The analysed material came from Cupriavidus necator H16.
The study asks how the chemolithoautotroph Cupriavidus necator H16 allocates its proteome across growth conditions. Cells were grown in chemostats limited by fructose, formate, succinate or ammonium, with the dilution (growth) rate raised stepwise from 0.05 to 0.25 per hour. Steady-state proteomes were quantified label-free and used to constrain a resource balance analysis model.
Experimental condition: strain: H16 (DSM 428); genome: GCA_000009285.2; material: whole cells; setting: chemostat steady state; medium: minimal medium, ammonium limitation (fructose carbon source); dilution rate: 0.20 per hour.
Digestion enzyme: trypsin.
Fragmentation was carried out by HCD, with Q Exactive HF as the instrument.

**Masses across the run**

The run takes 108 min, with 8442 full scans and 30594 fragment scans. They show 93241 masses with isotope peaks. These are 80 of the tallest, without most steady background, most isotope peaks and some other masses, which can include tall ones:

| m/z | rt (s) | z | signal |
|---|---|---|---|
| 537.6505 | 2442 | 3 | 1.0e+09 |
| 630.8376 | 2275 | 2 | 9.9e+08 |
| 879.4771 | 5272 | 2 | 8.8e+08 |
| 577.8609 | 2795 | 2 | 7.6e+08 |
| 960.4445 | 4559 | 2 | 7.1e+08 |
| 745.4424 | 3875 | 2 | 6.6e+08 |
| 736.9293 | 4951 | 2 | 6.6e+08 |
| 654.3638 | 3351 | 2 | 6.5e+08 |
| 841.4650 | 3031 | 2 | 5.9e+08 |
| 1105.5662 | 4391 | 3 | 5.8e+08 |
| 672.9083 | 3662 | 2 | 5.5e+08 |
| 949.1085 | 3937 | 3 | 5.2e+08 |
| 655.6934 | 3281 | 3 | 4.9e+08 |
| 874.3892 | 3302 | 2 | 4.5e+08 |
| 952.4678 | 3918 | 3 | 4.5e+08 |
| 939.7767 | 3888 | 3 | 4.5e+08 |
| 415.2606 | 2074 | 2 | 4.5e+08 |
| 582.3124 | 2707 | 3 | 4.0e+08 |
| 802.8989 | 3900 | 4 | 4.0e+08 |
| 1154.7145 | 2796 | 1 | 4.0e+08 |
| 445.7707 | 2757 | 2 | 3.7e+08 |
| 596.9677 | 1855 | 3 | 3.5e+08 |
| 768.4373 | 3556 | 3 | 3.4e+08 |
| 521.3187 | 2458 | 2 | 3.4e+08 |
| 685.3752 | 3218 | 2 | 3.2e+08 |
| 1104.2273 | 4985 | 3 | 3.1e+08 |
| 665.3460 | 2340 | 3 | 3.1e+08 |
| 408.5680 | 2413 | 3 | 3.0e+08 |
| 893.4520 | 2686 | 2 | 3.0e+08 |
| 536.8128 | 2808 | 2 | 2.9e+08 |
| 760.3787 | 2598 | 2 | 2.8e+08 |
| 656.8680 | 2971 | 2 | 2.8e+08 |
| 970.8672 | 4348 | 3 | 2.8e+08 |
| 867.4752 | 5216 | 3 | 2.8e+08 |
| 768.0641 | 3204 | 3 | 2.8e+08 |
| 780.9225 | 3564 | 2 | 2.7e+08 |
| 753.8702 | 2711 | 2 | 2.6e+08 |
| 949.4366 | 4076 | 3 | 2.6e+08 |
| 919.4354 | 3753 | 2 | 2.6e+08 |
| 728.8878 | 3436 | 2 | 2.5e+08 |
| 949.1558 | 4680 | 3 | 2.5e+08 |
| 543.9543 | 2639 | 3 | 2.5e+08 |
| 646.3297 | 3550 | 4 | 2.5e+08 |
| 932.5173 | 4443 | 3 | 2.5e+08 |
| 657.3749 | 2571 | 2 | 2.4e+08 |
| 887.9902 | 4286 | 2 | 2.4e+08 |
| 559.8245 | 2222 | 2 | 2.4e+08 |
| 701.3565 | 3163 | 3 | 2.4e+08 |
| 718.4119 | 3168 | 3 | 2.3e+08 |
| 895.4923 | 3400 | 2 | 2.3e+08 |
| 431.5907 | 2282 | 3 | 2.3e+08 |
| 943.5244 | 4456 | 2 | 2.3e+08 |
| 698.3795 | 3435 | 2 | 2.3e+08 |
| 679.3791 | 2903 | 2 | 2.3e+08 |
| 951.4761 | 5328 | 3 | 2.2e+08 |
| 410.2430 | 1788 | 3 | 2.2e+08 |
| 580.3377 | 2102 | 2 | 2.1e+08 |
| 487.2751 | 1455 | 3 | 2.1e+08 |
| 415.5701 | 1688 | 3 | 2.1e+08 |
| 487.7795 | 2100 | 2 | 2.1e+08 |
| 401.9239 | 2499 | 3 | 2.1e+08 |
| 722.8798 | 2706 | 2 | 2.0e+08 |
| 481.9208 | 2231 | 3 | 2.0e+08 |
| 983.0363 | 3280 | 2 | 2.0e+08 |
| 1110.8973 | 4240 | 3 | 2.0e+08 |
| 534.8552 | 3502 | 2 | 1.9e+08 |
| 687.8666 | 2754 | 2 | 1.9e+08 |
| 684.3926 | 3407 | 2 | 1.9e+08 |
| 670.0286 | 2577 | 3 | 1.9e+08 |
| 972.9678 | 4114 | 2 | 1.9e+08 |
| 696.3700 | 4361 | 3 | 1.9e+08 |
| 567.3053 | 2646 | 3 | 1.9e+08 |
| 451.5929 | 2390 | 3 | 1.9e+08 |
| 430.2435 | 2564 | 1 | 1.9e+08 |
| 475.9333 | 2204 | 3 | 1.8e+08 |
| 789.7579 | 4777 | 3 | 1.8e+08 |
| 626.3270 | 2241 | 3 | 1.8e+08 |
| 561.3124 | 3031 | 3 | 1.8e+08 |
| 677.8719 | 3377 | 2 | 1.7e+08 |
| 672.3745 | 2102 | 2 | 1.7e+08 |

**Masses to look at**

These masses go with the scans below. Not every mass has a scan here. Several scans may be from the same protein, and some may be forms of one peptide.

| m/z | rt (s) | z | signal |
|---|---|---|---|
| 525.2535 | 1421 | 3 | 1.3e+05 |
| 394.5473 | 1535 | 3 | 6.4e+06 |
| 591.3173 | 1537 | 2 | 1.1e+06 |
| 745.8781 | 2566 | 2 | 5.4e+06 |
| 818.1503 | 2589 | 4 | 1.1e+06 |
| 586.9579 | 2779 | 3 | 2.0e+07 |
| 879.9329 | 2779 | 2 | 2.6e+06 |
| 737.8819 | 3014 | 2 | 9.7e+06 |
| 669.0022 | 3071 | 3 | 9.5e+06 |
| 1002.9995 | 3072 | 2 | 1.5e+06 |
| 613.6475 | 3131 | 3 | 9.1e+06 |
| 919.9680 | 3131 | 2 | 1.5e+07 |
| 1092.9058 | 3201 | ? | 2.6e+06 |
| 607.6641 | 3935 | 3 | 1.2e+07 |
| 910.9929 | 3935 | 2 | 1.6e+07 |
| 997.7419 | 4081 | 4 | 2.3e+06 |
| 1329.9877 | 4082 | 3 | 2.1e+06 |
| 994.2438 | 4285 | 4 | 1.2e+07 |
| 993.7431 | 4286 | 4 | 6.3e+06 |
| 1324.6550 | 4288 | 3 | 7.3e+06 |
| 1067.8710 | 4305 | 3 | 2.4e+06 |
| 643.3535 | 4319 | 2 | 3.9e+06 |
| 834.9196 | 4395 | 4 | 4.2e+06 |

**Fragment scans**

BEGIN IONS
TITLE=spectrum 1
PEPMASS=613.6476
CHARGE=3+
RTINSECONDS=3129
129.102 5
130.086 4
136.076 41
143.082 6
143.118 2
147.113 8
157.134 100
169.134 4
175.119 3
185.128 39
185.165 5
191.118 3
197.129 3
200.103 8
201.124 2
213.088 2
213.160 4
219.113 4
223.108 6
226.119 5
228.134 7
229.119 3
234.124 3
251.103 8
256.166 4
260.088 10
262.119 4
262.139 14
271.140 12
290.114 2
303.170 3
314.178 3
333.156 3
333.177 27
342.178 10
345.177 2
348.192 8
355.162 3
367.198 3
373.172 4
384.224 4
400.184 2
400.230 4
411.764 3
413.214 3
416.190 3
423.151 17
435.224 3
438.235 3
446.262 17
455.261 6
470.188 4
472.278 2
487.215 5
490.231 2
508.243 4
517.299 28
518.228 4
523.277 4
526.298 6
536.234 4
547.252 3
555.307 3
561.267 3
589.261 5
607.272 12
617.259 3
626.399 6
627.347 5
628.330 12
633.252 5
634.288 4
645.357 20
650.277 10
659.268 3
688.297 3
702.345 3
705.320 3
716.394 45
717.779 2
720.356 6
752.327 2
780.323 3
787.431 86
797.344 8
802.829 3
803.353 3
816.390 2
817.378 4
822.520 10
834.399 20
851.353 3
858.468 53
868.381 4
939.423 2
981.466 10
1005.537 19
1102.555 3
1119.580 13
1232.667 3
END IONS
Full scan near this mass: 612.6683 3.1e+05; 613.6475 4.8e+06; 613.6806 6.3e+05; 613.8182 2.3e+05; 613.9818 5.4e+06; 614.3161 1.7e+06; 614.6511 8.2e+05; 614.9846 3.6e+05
Assignments:
147.11	y_1
262.14	y_2
333.18	y_3
446.26	y_4
517.30	y_5
645.36	y_6
716.39	y_7
787.43	y_8
858.47	y_9
1005.54	y_10
1119.58	y_11
1232.67	y_12
185.13	b_2
348.19	b_3
435.22	b_4
607.27	b_6
720.36	b_7
834.40	b_8
981.47	b_9
129.10	y_1-H2O
130.09	y_1-NH3
627.35	y_6-H2O
628.33	y_6-NH3
314.18	y_6-H2O++
1102.56	y_11-NH3
589.26	b_6-H2O
702.35	b_7-H2O
816.39	b_8-H2O
817.38	b_8-NH3
157.13	a_2
143.08	internal AA
191.12	internal FA-CO
200.10	internal AQ
201.12	internal DL-CO
219.11	internal FA
223.11	internal YS-CO
228.13	internal LN
229.12	internal DL
234.12	internal NF-CO
251.10	internal YS
256.17	internal ALA
260.09	internal SGD
262.12	internal NF
271.14	internal AAQ
333.16	internal NFA
342.18	internal AAAQ
373.17	internal SGDL
384.22	internal AQAL
400.18	internal GDLN
423.15	internal YSGD
490.23	internal DLNF
136.08	imm(Y)
First choice: AIYSGDLNFAAAQALADK
Match probability: 0.99
Source protein: 1-(5-phosphoribosyl)-5-[(5-phosphoribosylamino)methylideneamino] imidazole-4-carboxamide isomerase (hisA, Q0K692)

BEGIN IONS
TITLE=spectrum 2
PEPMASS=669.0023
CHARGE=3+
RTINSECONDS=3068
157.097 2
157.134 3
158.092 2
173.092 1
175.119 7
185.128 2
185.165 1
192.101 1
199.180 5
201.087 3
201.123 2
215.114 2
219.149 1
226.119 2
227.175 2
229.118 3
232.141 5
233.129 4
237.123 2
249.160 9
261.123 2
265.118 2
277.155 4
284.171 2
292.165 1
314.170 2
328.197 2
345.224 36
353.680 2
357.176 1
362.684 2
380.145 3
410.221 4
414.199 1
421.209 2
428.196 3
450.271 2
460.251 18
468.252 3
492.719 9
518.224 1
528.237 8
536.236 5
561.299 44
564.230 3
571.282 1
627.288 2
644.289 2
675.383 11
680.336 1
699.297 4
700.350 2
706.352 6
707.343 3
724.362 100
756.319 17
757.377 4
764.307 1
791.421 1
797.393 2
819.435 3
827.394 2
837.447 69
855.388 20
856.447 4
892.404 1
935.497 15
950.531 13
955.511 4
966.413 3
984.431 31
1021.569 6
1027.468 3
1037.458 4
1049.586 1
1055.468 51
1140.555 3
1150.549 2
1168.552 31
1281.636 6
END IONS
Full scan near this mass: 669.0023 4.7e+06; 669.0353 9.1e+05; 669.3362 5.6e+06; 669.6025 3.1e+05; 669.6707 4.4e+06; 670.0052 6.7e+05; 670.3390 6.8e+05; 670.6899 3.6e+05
Assignments:
175.12	y_1
232.14	y_2
345.22	y_3
460.25	y_4
561.30	y_5
724.36	y_6
362.68	y_6++
837.45	y_7
950.53	y_8
1021.57	y_9
292.17	b_2
421.21	b_3
536.24	b_4
699.30	b_5
756.32	b_6
855.39	b_7
428.20	b_7++
984.43	b_8
492.72	b_8++
1055.47	b_9
528.24	b_9++
1168.55	b_10
1281.64	b_11
158.09	y_1-NH3
215.11	y_2-NH3
328.20	y_3-NH3
706.35	y_6-H2O
353.68	y_6-H2O++
819.44	y_7-H2O
410.22	y_7-H2O++
518.22	b_4-H2O
966.41	b_8-H2O
1037.46	b_9-H2O
1150.55	b_10-H2O
827.39	a_7
1027.47	a_9
1140.56	a_10
157.10	internal GV
157.13	internal AI-CO
173.09	internal EA-CO
185.13	internal AI
199.18	internal II-CO
201.09	internal EA
201.12	internal VE-CO
227.18	internal II
229.12	internal VE
237.12	internal YT-CO
249.16	internal IY-CO
265.12	internal YT
277.16	internal IY
314.17	internal EAI
357.18	internal GVEA
380.15	internal YTD
First choice: KYEDYGVEAIIYTDIGR
Match probability: 0.99
Source protein: 1-(5-phosphoribosyl)-5-[(5-phosphoribosylamino)methylideneamino] imidazole-4-carboxamide isomerase (hisA, Q0K692)

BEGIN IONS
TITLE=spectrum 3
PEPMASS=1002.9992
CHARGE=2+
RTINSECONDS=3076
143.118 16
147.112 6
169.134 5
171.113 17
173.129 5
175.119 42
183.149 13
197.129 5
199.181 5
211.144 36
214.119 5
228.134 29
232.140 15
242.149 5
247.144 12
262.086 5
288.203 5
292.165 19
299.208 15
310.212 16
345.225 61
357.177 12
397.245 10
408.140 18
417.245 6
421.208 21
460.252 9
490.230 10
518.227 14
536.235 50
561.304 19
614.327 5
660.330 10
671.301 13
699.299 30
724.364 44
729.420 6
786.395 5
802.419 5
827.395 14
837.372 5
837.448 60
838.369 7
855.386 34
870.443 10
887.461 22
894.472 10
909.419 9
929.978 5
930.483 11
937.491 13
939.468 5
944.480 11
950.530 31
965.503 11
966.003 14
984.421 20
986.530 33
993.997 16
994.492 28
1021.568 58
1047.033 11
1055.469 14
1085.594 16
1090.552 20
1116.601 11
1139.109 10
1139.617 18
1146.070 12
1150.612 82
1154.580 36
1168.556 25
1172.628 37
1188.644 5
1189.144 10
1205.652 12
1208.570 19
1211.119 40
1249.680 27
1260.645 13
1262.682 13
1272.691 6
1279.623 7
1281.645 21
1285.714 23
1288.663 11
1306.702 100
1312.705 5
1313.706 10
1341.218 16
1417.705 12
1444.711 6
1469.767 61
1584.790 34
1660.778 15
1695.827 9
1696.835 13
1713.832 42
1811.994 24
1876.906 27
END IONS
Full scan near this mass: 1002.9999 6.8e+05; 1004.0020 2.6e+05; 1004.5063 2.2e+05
The same neutral mass as scan 2, in a different charge state and at about the same time. Shared peaks include that scan's y_2, y_3, y_4, y_5, y_6, y_7, y_8 and y_9.
Assignments:
175.12	y_1
232.14	y_2
345.23	y_3
460.25	y_4
561.30	y_5
724.36	y_6
837.45	y_7
950.53	y_8
1021.57	y_9
1150.61	y_10
1249.68	y_11
1306.70	y_12
1469.77	y_13
1584.79	y_14
1713.83	y_15
1876.91	y_16
292.17	b_2
421.21	b_3
536.24	b_4
699.30	b_5
855.39	b_7
1055.47	b_9
1168.56	b_10
1281.65	b_11
1444.71	b_12
1660.78	b_14
1695.83	y_15-H2O
518.23	b_4-H2O
837.37	b_7-H2O
838.37	b_7-NH3
671.30	a_5
827.40	a_7
994.00	p-H2O++
994.49	p-NH3++
143.12	internal IG-CO
171.11	internal IG
357.18	internal GVEA
408.14	internal YED
1696.84	y_15-H2O iso1
First choice: KYEDYGVEAIIYTDIGR
Match probability: 0.99
Source protein: 1-(5-phosphoribosyl)-5-[(5-phosphoribosylamino)methylideneamino] imidazole-4-carboxamide isomerase (hisA, Q0K692)

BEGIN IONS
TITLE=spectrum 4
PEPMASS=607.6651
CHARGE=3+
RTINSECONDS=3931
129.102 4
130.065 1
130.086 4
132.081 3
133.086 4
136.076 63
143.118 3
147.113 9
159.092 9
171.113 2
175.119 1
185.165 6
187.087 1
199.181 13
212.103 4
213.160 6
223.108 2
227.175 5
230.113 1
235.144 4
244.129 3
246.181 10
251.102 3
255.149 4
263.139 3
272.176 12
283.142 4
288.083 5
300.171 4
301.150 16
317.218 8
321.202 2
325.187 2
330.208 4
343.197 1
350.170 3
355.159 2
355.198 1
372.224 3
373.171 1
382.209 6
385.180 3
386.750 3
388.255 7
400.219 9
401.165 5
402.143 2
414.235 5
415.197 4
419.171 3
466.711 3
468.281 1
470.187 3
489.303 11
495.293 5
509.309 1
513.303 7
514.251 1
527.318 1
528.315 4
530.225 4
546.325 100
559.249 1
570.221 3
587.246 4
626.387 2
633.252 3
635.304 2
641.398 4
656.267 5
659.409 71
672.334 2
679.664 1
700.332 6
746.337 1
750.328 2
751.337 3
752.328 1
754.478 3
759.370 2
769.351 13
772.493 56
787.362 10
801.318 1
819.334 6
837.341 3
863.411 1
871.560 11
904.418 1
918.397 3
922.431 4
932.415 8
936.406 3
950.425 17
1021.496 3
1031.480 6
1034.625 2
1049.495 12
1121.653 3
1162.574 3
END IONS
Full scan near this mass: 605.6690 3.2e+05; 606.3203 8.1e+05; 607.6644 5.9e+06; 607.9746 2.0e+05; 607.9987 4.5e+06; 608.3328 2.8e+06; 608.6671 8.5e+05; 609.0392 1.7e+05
Assignments:
147.11	y_1
246.18	y_2
317.22	y_3
388.26	y_4
489.30	y_5
546.33	y_6
659.41	y_7
330.21	y_7++
772.49	y_8
386.75	y_8++
871.56	y_9
1034.63	y_10
1121.65	y_11
300.17	b_2
415.20	b_3
530.23	b_4
587.25	b_5
700.33	b_6
787.36	b_7
950.43	b_8
1049.50	b_9
1162.57	b_10
129.10	y_1-H2O
130.09	y_1-NH3
528.32	y_6-H2O
641.40	y_7-H2O
321.20	y_7-H2O++
754.48	y_8-H2O
769.35	b_7-H2O
932.42	b_8-H2O
1031.48	b_9-H2O
272.18	a_2
559.25	a_5
672.33	a_6
759.37	a_7
922.43	a_8
1021.50	a_9
143.12	internal GL-CO
171.11	internal GL
185.17	internal VI-CO
199.18	internal II-CO
212.10	internal GTA-H2O
213.16	internal VI
223.11	internal SY-CO
227.18	internal II
230.11	internal GTA
235.14	internal YV-CO
244.13	internal TAA
251.10	internal SY
263.14	internal YV
288.08	internal DDG
301.15	internal GTAA
343.20	internal IGTA
350.17	internal SYV
373.17	internal DGLS
401.17	internal LDDG
136.08	imm(Y)
159.09	imm(W)
First choice: WLDDGLSYVIIGTAAVK
Match probability: 0.99
Source protein: 1-(5-phosphoribosyl)-5-[(5-phosphoribosylamino)methylideneamino] imidazole-4-carboxamide isomerase (hisA, Q0K692)

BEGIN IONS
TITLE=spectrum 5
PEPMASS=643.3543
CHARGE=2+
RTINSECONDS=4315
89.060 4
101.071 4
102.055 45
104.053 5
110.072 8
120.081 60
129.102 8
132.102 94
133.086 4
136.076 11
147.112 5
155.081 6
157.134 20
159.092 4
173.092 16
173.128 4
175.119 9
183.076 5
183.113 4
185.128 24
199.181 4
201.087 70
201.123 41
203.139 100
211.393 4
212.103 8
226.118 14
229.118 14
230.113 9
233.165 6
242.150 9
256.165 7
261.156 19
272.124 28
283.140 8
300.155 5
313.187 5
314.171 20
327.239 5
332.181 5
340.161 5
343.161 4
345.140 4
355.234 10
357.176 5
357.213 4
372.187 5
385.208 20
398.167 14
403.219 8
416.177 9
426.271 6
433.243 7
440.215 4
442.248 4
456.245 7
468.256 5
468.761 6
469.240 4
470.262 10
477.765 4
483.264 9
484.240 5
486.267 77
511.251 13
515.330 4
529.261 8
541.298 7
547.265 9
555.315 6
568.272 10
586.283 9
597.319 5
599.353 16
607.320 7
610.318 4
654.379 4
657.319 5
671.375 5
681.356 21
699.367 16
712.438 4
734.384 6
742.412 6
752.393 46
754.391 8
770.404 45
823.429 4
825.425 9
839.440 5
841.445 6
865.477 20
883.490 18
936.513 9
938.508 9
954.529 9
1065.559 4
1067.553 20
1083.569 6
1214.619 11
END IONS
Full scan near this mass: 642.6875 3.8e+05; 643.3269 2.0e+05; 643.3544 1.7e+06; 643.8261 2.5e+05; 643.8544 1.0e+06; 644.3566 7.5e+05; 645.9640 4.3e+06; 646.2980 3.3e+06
Assignments:
132.10	y_1
203.14	y_2
332.18	y_3
403.22	y_4
230.11	b_3
416.18	b_5
529.26	b_6
586.28	b_7
699.37	b_8
770.40	b_9
883.49	b_10
954.53	b_11
1083.57	b_12
185.13	y_2-H2O
314.17	y_3-H2O
385.21	y_4-H2O
212.10	b_3-H2O
283.14	b_4-H2O
398.17	b_5-H2O
511.25	b_6-H2O
568.27	b_7-H2O
681.36	b_8-H2O
752.39	b_9-H2O
865.48	b_10-H2O
936.51	b_11-H2O
1065.56	b_12-H2O
101.07	a_2
671.38	a_8
742.41	a_9
242.15	internal GLA
256.17	internal AIA
272.12	internal AEA
300.16	internal ADL
345.14	internal GTAD
355.23	internal LGLA
357.18	internal ADLG
102.06	imm(E)
First choice: AGTADLGLAIAEAL
Match probability: 0.99
Source protein: D-malate dehydrogenase (decarboxylating) (leuB1, Q0KEE4)

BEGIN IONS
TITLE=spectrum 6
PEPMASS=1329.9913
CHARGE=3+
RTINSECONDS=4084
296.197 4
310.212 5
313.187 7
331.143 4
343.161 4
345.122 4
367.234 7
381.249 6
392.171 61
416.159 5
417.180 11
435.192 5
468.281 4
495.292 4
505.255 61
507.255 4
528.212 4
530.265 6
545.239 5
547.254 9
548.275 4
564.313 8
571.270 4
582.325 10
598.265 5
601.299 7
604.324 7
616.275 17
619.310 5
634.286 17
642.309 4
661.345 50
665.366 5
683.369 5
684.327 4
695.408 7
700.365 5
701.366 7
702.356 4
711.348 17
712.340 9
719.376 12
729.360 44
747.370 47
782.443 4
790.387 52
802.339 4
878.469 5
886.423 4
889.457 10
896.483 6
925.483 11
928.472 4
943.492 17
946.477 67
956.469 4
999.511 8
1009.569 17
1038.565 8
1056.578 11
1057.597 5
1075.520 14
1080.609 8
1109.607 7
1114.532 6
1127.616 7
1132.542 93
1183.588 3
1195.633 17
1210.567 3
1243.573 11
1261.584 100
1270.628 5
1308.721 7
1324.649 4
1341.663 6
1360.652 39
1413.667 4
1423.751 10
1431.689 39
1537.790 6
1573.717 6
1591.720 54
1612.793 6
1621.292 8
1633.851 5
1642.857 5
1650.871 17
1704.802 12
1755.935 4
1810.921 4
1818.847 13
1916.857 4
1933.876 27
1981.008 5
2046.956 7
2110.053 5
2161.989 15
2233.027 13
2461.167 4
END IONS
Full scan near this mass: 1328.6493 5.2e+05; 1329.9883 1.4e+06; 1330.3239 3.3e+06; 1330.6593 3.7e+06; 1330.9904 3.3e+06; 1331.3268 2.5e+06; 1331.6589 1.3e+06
Assignments:
392.17	y_3
505.26	y_4
604.32	y_5
661.35	y_6
790.39	y_7
889.46	y_8
946.48	y_9
1075.52	y_10
1132.54	y_11
1261.58	y_12
1360.65	y_13
1431.69	y_14
1591.72	y_15
1704.80	y_16
1818.85	y_17
1933.88	y_18
2046.96	y_19
2161.99	y_20
2233.03	y_21
1621.29	y_32++
313.19	b_3
547.25	b_5
634.29	b_6
747.37	b_7
943.49	b_9
1056.58	b_10
1127.62	b_11
1642.86	b_17
1755.94	b_18
928.47	y_9-H2O
1114.53	y_11-H2O
1243.57	y_12-H2O
1413.67	y_14-H2O
1573.72	y_15-H2O
1916.86	y_18-NH3
1612.79	y_32-NH3++
616.28	b_6-H2O
683.37	b_7-CH4SO
729.36	b_7-H2O
925.48	b_9-H2O
1038.57	b_10-H2O
1109.61	b_11-H2O
1423.75	b_15-H2O
719.38	a_7
310.21	internal IPV
331.14	internal C(cam)AV
343.16	internal IDN
381.25	internal PVIA
435.19	internal SM(ox)SI
468.28	internal PVIAS
First choice: LAQSM(ox)SIPVIASGGLSNLADIDNLC(cam)AVEGEGVEGVIC(cam)GR
Match probability: 0.99
Source protein: 1-(5-phosphoribosyl)-5-[(5-phosphoribosylamino)methylideneamino] imidazole-4-carboxamide isomerase (hisA, Q0K692)

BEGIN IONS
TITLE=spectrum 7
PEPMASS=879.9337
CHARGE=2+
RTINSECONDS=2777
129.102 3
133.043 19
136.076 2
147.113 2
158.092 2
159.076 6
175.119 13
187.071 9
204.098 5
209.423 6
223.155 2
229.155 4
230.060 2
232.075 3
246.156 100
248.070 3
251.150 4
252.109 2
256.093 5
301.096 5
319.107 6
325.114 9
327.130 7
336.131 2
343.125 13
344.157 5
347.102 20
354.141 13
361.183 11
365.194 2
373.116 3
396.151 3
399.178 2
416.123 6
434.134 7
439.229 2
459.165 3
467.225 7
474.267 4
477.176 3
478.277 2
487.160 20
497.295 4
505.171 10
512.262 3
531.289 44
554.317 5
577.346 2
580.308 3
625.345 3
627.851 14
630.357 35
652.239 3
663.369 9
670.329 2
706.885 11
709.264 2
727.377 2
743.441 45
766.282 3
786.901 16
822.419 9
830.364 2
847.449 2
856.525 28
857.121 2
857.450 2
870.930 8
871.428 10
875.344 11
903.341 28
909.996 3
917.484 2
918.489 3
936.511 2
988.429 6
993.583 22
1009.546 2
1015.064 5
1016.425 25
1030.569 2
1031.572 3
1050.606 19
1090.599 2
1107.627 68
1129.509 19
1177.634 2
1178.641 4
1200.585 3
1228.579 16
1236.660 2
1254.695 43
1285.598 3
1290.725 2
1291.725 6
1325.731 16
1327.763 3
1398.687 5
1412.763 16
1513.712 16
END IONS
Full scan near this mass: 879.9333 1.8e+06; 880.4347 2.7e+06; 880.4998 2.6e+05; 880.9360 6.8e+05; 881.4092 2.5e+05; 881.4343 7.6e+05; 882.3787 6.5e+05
Assignments:
175.12	y_1
246.16	y_2
361.18	y_3
474.27	y_4
531.29	y_5
630.36	y_6
743.44	y_7
856.53	y_8
993.58	y_9
497.30	y_9++
1050.61	y_10
1107.63	y_11
554.32	y_11++
1254.70	y_12
627.85	y_12++
1325.73	y_13
663.37	y_13++
1412.76	y_14
706.89	y_14++
786.90	y_15++
822.42	y_16++
187.07	b_2
347.10	b_3
434.13	b_4
505.17	b_5
652.24	b_6
709.26	b_7
766.28	b_8
903.34	b_9
1016.43	b_10
1129.51	b_11
1228.58	b_12
1285.60	b_13
1398.69	b_14
1513.71	b_15
158.09	y_1-NH3
344.16	y_3-NH3
1090.60	y_11-NH3
416.12	b_4-H2O
487.16	b_5-H2O
159.08	a_2
319.11	a_3
477.18	a_5
875.34	a_9
988.43	a_10
1200.59	a_12
870.93	p-H2O++
223.16	internal HI-CO
230.06	internal C(cam)S-H2O
232.08	internal AC(cam)
248.07	internal C(cam)S
251.15	internal HI
252.11	internal GGH
365.19	internal GGHI
399.18	internal FGGH
133.04	imm(C(cam))
871.43	p-H2O++ iso1
First choice: DAC(cam)SAFGGHIIVGLDAR
Match probability: 0.99
Source protein: 1-(5-phosphoribosyl)-5-[(5-phosphoribosylamino)methylideneamino] imidazole-4-carboxamide isomerase (hisA, Q0K692)

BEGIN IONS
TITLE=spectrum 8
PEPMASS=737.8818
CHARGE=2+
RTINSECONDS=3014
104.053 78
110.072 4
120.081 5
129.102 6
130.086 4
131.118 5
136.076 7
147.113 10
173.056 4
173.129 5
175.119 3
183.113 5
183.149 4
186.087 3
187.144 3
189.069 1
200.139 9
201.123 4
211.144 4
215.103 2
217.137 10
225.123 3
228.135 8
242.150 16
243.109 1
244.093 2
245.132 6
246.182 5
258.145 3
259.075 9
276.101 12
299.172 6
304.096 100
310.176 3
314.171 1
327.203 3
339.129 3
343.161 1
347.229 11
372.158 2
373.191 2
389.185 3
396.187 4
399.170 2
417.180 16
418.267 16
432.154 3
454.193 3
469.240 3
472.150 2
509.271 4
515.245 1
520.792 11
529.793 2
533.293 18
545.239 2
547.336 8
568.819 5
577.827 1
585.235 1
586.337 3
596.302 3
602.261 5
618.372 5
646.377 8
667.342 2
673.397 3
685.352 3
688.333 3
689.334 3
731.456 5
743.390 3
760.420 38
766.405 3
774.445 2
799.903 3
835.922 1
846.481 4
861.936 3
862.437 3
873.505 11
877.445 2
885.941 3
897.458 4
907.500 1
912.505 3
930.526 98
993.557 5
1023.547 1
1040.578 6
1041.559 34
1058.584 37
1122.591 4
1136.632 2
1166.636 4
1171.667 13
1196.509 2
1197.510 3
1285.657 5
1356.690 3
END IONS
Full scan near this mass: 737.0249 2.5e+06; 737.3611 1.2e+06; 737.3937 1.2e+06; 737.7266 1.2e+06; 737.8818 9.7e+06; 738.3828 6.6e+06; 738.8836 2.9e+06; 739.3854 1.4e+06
Assignments:
147.11	y_1
246.18	y_2
347.23	y_3
418.27	y_4
533.29	y_5
646.38	y_6
760.42	y_7
873.51	y_8
930.53	y_9
1058.58	y_10
529.79	y_10++
1171.67	y_11
586.34	y_11++
173.06	b_2
304.10	b_3
417.18	b_4
545.24	b_5
602.26	b_6
129.10	y_1-H2O
130.09	y_1-NH3
743.39	y_7-NH3
1040.58	y_10-H2O
1041.56	y_10-NH3
520.79	y_10-H2O++
577.83	y_11-NH3++
399.17	b_4-H2O
585.24	b_6-NH3
276.10	a_3
389.19	a_4
173.13	internal TV-CO
183.11	internal TV-H2O
186.09	internal QG
189.07	internal GM
201.12	internal TV
217.14	internal ML-CO
242.15	internal LQ
245.13	internal ML
299.17	internal LQG
343.16	internal NID
373.19	internal MLQ
104.05	imm(M)
First choice: DGMLQGINIDATVK
Match probability: 0.99
Source protein: 1-(5-phosphoribosyl)-5-[(5-phosphoribosylamino)methylideneamino] imidazole-4-carboxamide isomerase (hisA, Q0K692)
Likely co-fragmented peptide: QVVLTAGGQAYEFDIAPFRK (3+, m/z 737.39): b_2 228.14, b_3 327.20, y_4 547.34, y_5 618.37, y_6 731.46, y_7 846.48, y_8 993.56, y_9 1122.59, y_10 1285.66, y_11 1356.69

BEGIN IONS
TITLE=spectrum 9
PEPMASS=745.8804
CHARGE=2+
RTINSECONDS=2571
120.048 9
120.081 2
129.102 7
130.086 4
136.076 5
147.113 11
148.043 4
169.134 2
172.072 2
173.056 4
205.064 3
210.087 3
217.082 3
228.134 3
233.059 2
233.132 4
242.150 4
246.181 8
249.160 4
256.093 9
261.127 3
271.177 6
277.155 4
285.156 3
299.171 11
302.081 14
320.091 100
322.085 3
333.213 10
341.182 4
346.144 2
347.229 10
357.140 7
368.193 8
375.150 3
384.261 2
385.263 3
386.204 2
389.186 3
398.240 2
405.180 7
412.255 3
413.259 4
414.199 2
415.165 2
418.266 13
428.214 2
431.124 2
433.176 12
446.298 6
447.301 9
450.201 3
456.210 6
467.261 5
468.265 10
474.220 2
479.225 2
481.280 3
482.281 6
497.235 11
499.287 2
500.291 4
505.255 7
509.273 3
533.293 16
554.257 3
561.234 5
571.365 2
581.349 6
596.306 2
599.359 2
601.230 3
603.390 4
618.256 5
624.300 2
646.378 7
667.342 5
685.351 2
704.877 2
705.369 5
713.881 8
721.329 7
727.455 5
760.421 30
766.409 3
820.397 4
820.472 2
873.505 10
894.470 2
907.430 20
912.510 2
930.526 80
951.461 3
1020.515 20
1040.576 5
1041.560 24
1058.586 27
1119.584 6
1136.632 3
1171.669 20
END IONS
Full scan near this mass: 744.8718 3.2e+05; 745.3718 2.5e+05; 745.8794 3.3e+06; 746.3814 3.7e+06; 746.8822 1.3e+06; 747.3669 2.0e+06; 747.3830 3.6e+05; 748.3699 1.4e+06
Relative to scan 8, this peptide measures about 16.00 Da heavier. The peaks in common include that scan's y_4, y_5, y_6, y_7, y_8, y_9, y_10 and y_11. Moved by the same mass: scan 8's b_3 to 320.09, b_4 to 433.18, b_5 to 561.23, b_6 to 618.26.
Assignments:
147.11	y_1
246.18	y_2
347.23	y_3
418.27	y_4
533.29	y_5
646.38	y_6
760.42	y_7
873.51	y_8
930.53	y_9
1058.59	y_10
1171.67	y_11
173.06	b_2
320.09	b_3
433.18	b_4
561.23	b_5
618.26	b_6
129.10	y_1-H2O
130.09	y_1-NH3
912.51	y_9-H2O
1040.58	y_10-H2O
1041.56	y_10-NH3
256.09	b_3-CH4SO
302.08	b_3-H2O
415.17	b_4-H2O
497.24	b_5-CH4SO
554.26	b_6-CH4SO
601.23	b_6-NH3
667.34	b_7-CH4SO
894.47	b_9-CH4SO
405.18	a_4
713.88	p-CH4SO++
205.06	internal GM(ox)
228.13	internal IN
233.13	internal M(ox)L-CO
242.15	internal LQ
261.13	internal M(ox)L
285.16	internal GIN
299.17	internal LQG
389.19	internal M(ox)LQ
398.24	internal GINI
412.26	internal LQGI
414.20	internal NIDA
First choice: DGM(ox)LQGINIDATVK
Match probability: 0.99
Source protein: 1-(5-phosphoribosyl)-5-[(5-phosphoribosylamino)methylideneamino] imidazole-4-carboxamide isomerase (hisA, Q0K692)

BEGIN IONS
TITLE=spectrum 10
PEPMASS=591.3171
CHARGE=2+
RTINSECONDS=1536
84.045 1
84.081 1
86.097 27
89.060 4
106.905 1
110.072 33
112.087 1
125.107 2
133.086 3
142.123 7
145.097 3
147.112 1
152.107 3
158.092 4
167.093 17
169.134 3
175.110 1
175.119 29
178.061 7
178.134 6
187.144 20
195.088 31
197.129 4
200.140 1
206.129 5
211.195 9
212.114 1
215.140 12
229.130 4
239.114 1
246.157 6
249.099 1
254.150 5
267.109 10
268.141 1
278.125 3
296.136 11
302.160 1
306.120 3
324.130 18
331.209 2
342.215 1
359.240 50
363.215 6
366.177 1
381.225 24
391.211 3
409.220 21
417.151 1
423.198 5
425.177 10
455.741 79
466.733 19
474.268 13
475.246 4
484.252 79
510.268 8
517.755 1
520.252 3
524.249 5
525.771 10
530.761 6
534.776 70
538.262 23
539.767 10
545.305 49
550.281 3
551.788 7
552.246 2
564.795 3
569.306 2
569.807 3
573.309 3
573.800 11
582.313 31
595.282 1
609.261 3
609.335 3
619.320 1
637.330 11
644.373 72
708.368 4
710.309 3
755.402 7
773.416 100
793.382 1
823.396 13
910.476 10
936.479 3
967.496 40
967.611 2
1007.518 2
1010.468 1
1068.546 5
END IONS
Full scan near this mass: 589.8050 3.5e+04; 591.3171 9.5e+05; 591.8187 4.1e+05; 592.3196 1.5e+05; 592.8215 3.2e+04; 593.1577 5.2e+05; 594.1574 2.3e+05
Assignments:
175.12	y_1
246.16	y_2
359.24	y_3
474.27	y_4
545.31	y_5
644.37	y_6
773.42	y_7
910.48	y_8
455.74	y_8++
967.50	y_9
484.25	y_9++
1068.55	y_10
534.78	y_10++
215.14	b_2
409.22	b_4
538.26	b_5
637.33	b_6
708.37	b_7
823.40	b_8
936.48	b_9
1007.52	b_10
158.09	y_1-NH3
229.13	y_2-NH3
342.22	y_3-NH3
755.40	y_7-H2O
475.25	y_9-H2O++
525.77	y_10-H2O++
197.13	b_2-H2O
254.15	b_3-H2O
391.21	b_4-H2O
520.25	b_5-H2O
619.32	b_6-H2O
187.14	a_2
381.23	a_4
510.27	a_5
609.34	a_6
582.31	p-H2O++
167.09	internal GH-CO
195.09	internal GH
239.11	internal HE-CO
249.10	internal HE-H2O
267.11	internal HE
278.13	internal TGH-H2O
296.14	internal TGH
306.12	internal GHE-H2O
324.13	internal GHE
366.18	internal HEV
423.20	internal GHEV
425.18	internal TGHE
84.05	imm(E-H2O)
86.10	imm(L/I)
110.07	imm(H)
112.09	imm(R-NH3)
First choice: LTGHEVADLAR
Match probability: 0.99
Source protein: 1-(5-phosphoribosyl)-5-[(5-phosphoribosylamino)methylideneamino] imidazole-4-carboxamide isomerase (hisA, Q0K692)

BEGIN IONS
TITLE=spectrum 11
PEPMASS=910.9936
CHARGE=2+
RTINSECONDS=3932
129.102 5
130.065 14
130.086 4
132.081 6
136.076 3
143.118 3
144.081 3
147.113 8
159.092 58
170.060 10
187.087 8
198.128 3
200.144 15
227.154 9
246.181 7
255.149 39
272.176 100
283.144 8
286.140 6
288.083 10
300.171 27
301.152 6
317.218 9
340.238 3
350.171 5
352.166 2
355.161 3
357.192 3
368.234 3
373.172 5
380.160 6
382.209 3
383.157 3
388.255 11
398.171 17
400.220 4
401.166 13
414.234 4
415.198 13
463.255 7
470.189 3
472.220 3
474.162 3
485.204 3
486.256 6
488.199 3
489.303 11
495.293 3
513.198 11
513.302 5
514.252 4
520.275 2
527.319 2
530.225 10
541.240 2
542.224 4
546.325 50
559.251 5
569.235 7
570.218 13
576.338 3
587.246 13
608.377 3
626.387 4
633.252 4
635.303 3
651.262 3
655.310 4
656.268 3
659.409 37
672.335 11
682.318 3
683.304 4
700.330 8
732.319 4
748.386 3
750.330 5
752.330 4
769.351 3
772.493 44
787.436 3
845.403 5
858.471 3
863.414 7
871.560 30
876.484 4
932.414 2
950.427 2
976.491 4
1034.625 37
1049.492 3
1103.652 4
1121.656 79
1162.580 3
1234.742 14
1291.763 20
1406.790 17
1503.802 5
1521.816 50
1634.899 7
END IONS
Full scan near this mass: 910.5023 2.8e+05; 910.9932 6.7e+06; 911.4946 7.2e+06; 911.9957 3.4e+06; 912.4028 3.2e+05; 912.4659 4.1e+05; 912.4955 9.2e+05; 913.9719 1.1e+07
Same neutral mass as scan 4, at another charge and at about the same time. Recurring here: scan 4's y_4, y_5, y_6, y_7, y_8, y_9, y_10 and y_11.
Assignments:
147.11	y_1
246.18	y_2
317.22	y_3
388.26	y_4
489.30	y_5
546.33	y_6
659.41	y_7
772.49	y_8
871.56	y_9
1034.63	y_10
1121.66	y_11
1234.74	y_12
1291.76	y_13
1406.79	y_14
1521.82	y_15
1634.90	y_16
300.17	b_2
415.20	b_3
530.23	b_4
587.25	b_5
700.33	b_6
950.43	b_8
1049.49	b_9
1162.58	b_10
129.10	y_1-H2O
130.09	y_1-NH3
1103.65	y_11-H2O
1503.80	y_15-H2O
569.24	b_5-H2O
682.32	b_6-H2O
769.35	b_7-H2O
932.41	b_8-H2O
272.18	a_2
559.25	a_5
672.34	a_6
286.14	internal DGL
288.08	internal DDG
301.15	internal GTAA
350.17	internal SYV
373.17	internal DGLS
401.17	internal LDDG
463.26	internal LSYV
136.08	imm(Y)
159.09	imm(W)
First choice: WLDDGLSYVIIGTAAVK
Match probability: 0.99
Source protein: 1-(5-phosphoribosyl)-5-[(5-phosphoribosylamino)methylideneamino] imidazole-4-carboxamide isomerase (hisA, Q0K692)

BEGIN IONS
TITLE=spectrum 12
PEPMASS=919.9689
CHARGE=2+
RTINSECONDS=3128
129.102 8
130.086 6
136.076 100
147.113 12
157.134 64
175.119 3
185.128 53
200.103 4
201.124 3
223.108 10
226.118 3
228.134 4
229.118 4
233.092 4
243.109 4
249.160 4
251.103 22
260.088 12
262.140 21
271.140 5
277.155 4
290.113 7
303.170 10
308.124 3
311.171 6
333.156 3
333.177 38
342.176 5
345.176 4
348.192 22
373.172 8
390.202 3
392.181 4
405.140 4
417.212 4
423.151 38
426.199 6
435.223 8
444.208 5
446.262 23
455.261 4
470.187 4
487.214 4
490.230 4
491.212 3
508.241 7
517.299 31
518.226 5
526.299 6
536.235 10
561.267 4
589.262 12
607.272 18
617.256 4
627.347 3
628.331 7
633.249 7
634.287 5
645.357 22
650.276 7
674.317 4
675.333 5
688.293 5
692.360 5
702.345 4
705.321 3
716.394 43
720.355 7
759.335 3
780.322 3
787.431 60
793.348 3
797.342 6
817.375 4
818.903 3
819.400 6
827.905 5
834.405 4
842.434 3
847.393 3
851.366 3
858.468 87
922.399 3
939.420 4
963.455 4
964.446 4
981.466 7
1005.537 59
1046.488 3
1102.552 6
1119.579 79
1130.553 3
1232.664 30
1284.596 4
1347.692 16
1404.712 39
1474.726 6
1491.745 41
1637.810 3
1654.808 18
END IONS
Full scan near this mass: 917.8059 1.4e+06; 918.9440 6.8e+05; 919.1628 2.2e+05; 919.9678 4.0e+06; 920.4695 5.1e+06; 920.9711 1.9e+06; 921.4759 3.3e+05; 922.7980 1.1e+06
The same neutral mass as scan 1, in a different charge state and at about the same time. The peaks in common include that scan's y_5, y_6, y_7, y_8, y_9, y_10, y_11 and y_12.
Assignments:
147.11	y_1
262.14	y_2
333.18	y_3
446.26	y_4
517.30	y_5
645.36	y_6
716.39	y_7
787.43	y_8
858.47	y_9
1005.54	y_10
1119.58	y_11
1232.66	y_12
1347.69	y_13
1404.71	y_14
1491.75	y_15
1654.81	y_16
827.91	y_16++
185.13	b_2
348.19	b_3
435.22	b_4
607.27	b_6
720.36	b_7
834.41	b_8
981.47	b_9
129.10	y_1-H2O
130.09	y_1-NH3
627.35	y_6-H2O
628.33	y_6-NH3
1102.55	y_11-NH3
1474.73	y_15-NH3
818.90	y_16-H2O++
819.40	y_16-NH3++
417.21	b_4-H2O
589.26	b_6-H2O
702.35	b_7-H2O
817.38	b_8-NH3
963.46	b_9-H2O
964.45	b_9-NH3
157.13	a_2
692.36	a_7
200.10	internal AQ
201.12	internal DL-CO
223.11	internal YS-CO
228.13	internal LN
229.12	internal DL
233.09	internal YS-H2O
249.16	internal IY-CO
251.10	internal YS
260.09	internal SGD
271.14	internal AAQ
277.16	internal IY
290.11	internal YSG-H2O
308.12	internal YSG
333.16	internal NFA
342.18	internal AAAQ
373.17	internal SGDL
423.15	internal YSGD
490.23	internal DLNF
136.08	imm(Y)
First choice: AIYSGDLNFAAAQALADK
Match probability: 0.99
Source protein: 1-(5-phosphoribosyl)-5-[(5-phosphoribosylamino)methylideneamino] imidazole-4-carboxamide isomerase (hisA, Q0K692)

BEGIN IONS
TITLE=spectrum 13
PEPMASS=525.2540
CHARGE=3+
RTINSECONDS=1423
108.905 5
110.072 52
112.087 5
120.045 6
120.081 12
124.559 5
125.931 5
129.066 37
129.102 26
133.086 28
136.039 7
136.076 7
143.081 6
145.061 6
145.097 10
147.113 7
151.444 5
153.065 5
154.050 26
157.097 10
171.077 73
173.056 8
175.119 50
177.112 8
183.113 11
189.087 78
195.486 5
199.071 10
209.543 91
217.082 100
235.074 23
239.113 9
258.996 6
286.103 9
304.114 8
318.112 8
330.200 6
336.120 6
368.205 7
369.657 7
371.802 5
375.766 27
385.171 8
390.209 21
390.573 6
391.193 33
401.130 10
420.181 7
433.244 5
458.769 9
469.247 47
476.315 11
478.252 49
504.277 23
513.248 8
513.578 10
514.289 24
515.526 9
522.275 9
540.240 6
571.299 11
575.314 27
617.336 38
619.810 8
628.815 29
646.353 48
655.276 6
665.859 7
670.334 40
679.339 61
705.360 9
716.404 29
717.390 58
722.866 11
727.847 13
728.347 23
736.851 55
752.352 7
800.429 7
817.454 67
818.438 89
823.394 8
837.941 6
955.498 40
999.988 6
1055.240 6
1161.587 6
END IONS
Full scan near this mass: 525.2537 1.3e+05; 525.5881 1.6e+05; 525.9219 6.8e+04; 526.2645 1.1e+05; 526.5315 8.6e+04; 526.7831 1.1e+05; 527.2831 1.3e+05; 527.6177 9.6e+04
Assignments:
175.12	y_1
391.19	y_3
504.28	y_4
575.31	y_5
646.35	y_6
717.39	y_7
818.44	y_8
955.50	y_9
478.25	y_9++
571.30	y_11++
628.82	y_12++
679.34	y_13++
736.85	y_14++
217.08	b_2
800.43	y_8-H2O
469.25	y_9-H2O++
619.81	y_12-H2O++
670.33	y_13-H2O++
727.85	y_14-H2O++
199.07	b_2-H2O
369.66	b_7-H2O++
420.18	b_8-H2O++
189.09	a_2
143.08	internal AA
239.11	internal HT
286.10	internal TDS-H2O
304.11	internal TDS
110.07	imm(H)
112.09	imm(R-NH3)
First choice: TDTDSVHTAAALSER
Match probability: 0.99
Source protein: ABC transporter substrate-binding protein (E6A55_19005, A0AAE6DIQ0)

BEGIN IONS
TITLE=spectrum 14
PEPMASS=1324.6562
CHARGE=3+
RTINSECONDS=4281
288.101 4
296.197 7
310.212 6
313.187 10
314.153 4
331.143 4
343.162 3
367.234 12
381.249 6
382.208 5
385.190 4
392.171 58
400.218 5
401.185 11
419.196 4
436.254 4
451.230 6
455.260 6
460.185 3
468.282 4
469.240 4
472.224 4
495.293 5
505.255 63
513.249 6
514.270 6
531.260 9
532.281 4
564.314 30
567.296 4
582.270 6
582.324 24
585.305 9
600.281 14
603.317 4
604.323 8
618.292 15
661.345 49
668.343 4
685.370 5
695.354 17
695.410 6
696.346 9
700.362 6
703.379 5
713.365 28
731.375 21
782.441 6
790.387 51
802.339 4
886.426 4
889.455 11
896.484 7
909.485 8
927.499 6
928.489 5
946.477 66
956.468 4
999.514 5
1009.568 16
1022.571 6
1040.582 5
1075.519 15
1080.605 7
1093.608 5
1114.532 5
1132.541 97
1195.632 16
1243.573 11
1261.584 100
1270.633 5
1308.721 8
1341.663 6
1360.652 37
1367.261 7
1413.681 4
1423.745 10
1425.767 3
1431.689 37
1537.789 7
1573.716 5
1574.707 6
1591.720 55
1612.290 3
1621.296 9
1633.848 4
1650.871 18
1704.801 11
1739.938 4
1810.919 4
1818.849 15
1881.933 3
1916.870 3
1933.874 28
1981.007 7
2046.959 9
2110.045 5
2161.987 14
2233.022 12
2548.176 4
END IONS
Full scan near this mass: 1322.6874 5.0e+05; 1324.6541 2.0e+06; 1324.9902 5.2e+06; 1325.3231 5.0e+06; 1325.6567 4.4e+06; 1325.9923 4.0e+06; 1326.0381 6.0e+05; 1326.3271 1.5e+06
Relative to scan 6, this peptide measures about 16.01 Da lighter. Shared peaks include that scan's y_15, y_16, y_17, y_18, y_19, y_20, y_21 and y_32++. Moved by the same mass: scan 6's b_5 to 531.26, b_6 to 618.29, b_7 to 731.38, b_9 to 927.50, b_10 to 1040.58.
Assignments:
392.17	y_3
505.26	y_4
604.32	y_5
661.35	y_6
790.39	y_7
889.46	y_8
946.48	y_9
1075.52	y_10
1132.54	y_11
1261.58	y_12
1360.65	y_13
1431.69	y_14
1591.72	y_15
1704.80	y_16
1818.85	y_17
1933.87	y_18
2046.96	y_19
2161.99	y_20
2233.02	y_21
1621.30	y_32++
313.19	b_3
400.22	b_4
531.26	b_5
618.29	b_6
731.38	b_7
927.50	b_9
1040.58	b_10
1425.77	b_15
1739.94	b_18
1114.53	y_11-H2O
1243.57	y_12-H2O
1413.68	y_14-H2O
1573.72	y_15-H2O
1574.71	y_15-NH3
1612.29	y_32-H2O++
382.21	b_4-H2O
513.25	b_5-H2O
600.28	b_6-H2O
713.37	b_7-H2O
909.49	b_9-H2O
1022.57	b_10-H2O
1093.61	b_11-H2O
703.38	a_7
310.21	internal IPV
331.14	internal C(cam)AV
343.16	internal IDN
381.25	internal PVIA
419.20	internal SMSI
460.19	internal C(cam)AVE
468.28	internal PVIAS
First choice: LAQSMSIPVIASGGLSNLADIDNLC(cam)AVEGEGVEGVIC(cam)GR
Match probability: 0.99
Source protein: 1-(5-phosphoribosyl)-5-[(5-phosphoribosylamino)methylideneamino] imidazole-4-carboxamide isomerase (hisA, Q0K692)

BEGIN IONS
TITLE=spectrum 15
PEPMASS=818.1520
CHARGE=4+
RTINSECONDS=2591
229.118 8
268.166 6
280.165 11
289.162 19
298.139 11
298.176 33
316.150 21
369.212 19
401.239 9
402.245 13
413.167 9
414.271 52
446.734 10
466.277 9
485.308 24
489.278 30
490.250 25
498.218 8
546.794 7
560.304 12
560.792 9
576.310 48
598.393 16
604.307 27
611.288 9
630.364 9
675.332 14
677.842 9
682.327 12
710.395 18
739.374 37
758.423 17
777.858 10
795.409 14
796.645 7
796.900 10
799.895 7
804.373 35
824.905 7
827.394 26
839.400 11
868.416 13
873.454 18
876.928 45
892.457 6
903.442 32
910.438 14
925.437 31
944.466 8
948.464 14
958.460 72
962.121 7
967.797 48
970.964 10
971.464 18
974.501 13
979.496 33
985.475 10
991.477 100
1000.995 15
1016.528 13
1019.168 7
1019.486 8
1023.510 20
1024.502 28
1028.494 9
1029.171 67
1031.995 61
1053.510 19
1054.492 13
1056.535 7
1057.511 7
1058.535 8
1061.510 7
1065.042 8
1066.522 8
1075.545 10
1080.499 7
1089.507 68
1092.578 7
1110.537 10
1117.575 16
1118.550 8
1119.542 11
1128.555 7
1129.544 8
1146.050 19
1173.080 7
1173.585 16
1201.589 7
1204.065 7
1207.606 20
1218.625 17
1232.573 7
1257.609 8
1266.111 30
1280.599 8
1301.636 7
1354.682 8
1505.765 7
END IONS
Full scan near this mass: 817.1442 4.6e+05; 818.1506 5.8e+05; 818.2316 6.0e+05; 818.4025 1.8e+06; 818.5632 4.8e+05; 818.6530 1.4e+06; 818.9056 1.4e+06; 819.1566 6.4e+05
Assignments:
289.16	y_3
402.25	y_4
489.28	y_5
576.31	y_6
739.37	y_7
868.42	y_8
925.44	y_9
777.86	y_14++
827.39	y_15++
876.93	y_16++
958.46	y_17++
1032.00	y_18++
1089.51	y_19++
1146.05	y_20++
1280.60	y_23++
967.80	y_26+++
991.48	y_27+++
1029.17	y_28+++
298.18	b_3
369.21	b_4
710.40	b_7
979.50	b_10
490.25	b_10++
1092.58	b_11
546.79	b_11++
1207.61	b_12
604.31	b_12++
1354.68	b_13
677.84	b_13++
1173.08	b_21++
1201.59	b_22++
1266.11	b_23++
1080.50	y_19-H2O++
280.17	b_3-H2O
1075.55	b_11-NH3
799.90	b_15-H2O++
229.12	internal DI
498.22	internal PGDID
1173.59	b_21++ iso1
First choice: SPLAGRQPGDIDFYVVRENTEGEYSSIGGR
Match probability: 0.99
Source protein: D-malate dehydrogenase (decarboxylating) (leuB1, Q0KEE4)

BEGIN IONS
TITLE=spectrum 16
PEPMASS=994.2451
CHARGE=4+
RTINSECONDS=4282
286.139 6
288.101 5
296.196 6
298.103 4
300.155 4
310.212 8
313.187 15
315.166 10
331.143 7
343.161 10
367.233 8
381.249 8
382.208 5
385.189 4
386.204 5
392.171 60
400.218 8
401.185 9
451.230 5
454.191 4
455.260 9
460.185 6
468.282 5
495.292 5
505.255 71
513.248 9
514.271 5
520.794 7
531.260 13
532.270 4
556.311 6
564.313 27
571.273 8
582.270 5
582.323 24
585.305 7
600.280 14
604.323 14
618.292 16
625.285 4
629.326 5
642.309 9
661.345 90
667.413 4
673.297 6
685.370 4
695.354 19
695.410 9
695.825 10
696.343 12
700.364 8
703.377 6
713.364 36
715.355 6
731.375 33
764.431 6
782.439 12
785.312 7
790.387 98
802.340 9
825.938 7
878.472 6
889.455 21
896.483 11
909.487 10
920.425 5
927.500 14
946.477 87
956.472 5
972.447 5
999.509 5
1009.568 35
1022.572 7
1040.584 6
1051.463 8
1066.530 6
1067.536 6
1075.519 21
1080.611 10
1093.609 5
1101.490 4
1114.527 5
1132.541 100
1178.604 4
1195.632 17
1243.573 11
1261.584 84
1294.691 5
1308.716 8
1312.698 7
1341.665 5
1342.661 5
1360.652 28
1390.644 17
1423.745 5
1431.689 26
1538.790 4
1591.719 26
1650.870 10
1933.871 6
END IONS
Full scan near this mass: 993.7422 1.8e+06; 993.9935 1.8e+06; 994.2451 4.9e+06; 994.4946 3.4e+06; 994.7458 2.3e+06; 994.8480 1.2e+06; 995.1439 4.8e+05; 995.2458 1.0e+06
Assignments:
392.17	y_3
505.26	y_4
604.32	y_5
661.35	y_6
790.39	y_7
889.46	y_8
946.48	y_9
1075.52	y_10
1132.54	y_11
1261.58	y_12
1360.65	y_13
1431.69	y_14
1591.72	y_15
1933.87	y_18
313.19	b_3
400.22	b_4
531.26	b_5
618.29	b_6
731.38	b_7
927.50	b_9
1040.58	b_10
1312.70	b_14
1114.53	y_11-H2O
1243.57	y_12-H2O
382.21	b_4-H2O
513.25	b_5-H2O
600.28	b_6-H2O
713.36	b_7-H2O
909.49	b_9-H2O
1022.57	b_10-H2O
1093.61	b_11-H2O
1294.69	b_14-H2O
703.38	a_7
286.14	internal VEG
300.16	internal LAD
310.21	internal IPV
315.17	internal LSN
331.14	internal C(cam)AV
343.16	internal IDN
381.25	internal PVIA
386.20	internal SNLA
460.19	internal C(cam)AVE
468.28	internal PVIAS
First choice: LAQSMSIPVIASGGLSNLADIDNLC(cam)AVEGEGVEGVIC(cam)GR as its M+2 isotope
Match probability: 0.98
Source protein: 1-(5-phosphoribosyl)-5-[(5-phosphoribosylamino)methylideneamino] imidazole-4-carboxamide isomerase (hisA, Q0K692)

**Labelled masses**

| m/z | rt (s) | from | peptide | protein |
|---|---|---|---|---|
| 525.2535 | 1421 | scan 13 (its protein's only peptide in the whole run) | TDTDSVHTAAALSER | ABC transporter substrate-binding protein (A0AAE6DIQ0) (rests on one peptide) |
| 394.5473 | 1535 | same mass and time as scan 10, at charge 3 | LTGHEVADLAR | hisA |
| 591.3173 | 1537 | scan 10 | LTGHEVADLAR | hisA |
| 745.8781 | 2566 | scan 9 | DGM(ox)LQGINIDATVK | hisA |
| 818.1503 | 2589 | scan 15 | SPLAGRQPGDIDFYVVRENTEGEYSSIGGR | leuB1 |
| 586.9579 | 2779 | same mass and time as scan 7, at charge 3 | DAC(cam)SAFGGHIIVGLDAR | hisA |
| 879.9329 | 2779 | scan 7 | DAC(cam)SAFGGHIIVGLDAR | hisA |
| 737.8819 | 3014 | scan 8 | DGMLQGINIDATVK | hisA |
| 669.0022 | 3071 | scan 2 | KYEDYGVEAIIYTDIGR | hisA |
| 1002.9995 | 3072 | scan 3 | KYEDYGVEAIIYTDIGR | hisA |
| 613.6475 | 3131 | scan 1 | AIYSGDLNFAAAQALADK | hisA |
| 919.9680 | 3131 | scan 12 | AIYSGDLNFAAAQALADK | hisA |
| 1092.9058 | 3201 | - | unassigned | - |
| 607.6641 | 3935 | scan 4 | WLDDGLSYVIIGTAAVK | hisA |
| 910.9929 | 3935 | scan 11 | WLDDGLSYVIIGTAAVK | hisA |
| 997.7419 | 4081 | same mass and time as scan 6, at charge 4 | LAQSM(ox)SIPVIASGGLSNLADIDNLC(cam)AVEGEGVEGVIC(cam)GR | hisA |
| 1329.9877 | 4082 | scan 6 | LAQSM(ox)SIPVIASGGLSNLADIDNLC(cam)AVEGEGVEGVIC(cam)GR | hisA |
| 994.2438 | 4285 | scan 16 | LAQSMSIPVIASGGLSNLADIDNLC(cam)AVEGEGVEGVIC(cam)GR as its M+2 isotope | hisA |
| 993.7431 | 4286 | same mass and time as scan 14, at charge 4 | LAQSMSIPVIASGGLSNLADIDNLC(cam)AVEGEGVEGVIC(cam)GR | hisA |
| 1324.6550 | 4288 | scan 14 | LAQSMSIPVIASGGLSNLADIDNLC(cam)AVEGEGVEGVIC(cam)GR | hisA |
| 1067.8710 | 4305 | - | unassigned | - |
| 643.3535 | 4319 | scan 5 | AGTADLGLAIAEAL | leuB1 |
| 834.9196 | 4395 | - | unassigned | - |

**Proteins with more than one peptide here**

- Scans 1, 2, 3, 4, 6, 7, 8, 9, 10, 11, 12, 14 and 16: 7 peptides of 1-(5-phosphoribosyl)-5-[(5-phosphoribosylamino)methylideneamino] imidazole-4-carboxamide isomerase (hisA, Q0K692). These scans cover residues 94-110, 117-133 and 145-243 of its 248 residues.
- Scans 5 and 15: 2 peptides of D-malate dehydrogenase (decarboxylating) (leuB1, Q0KEE4). These scans cover residues 116-145 and 344-357 of its 357 residues.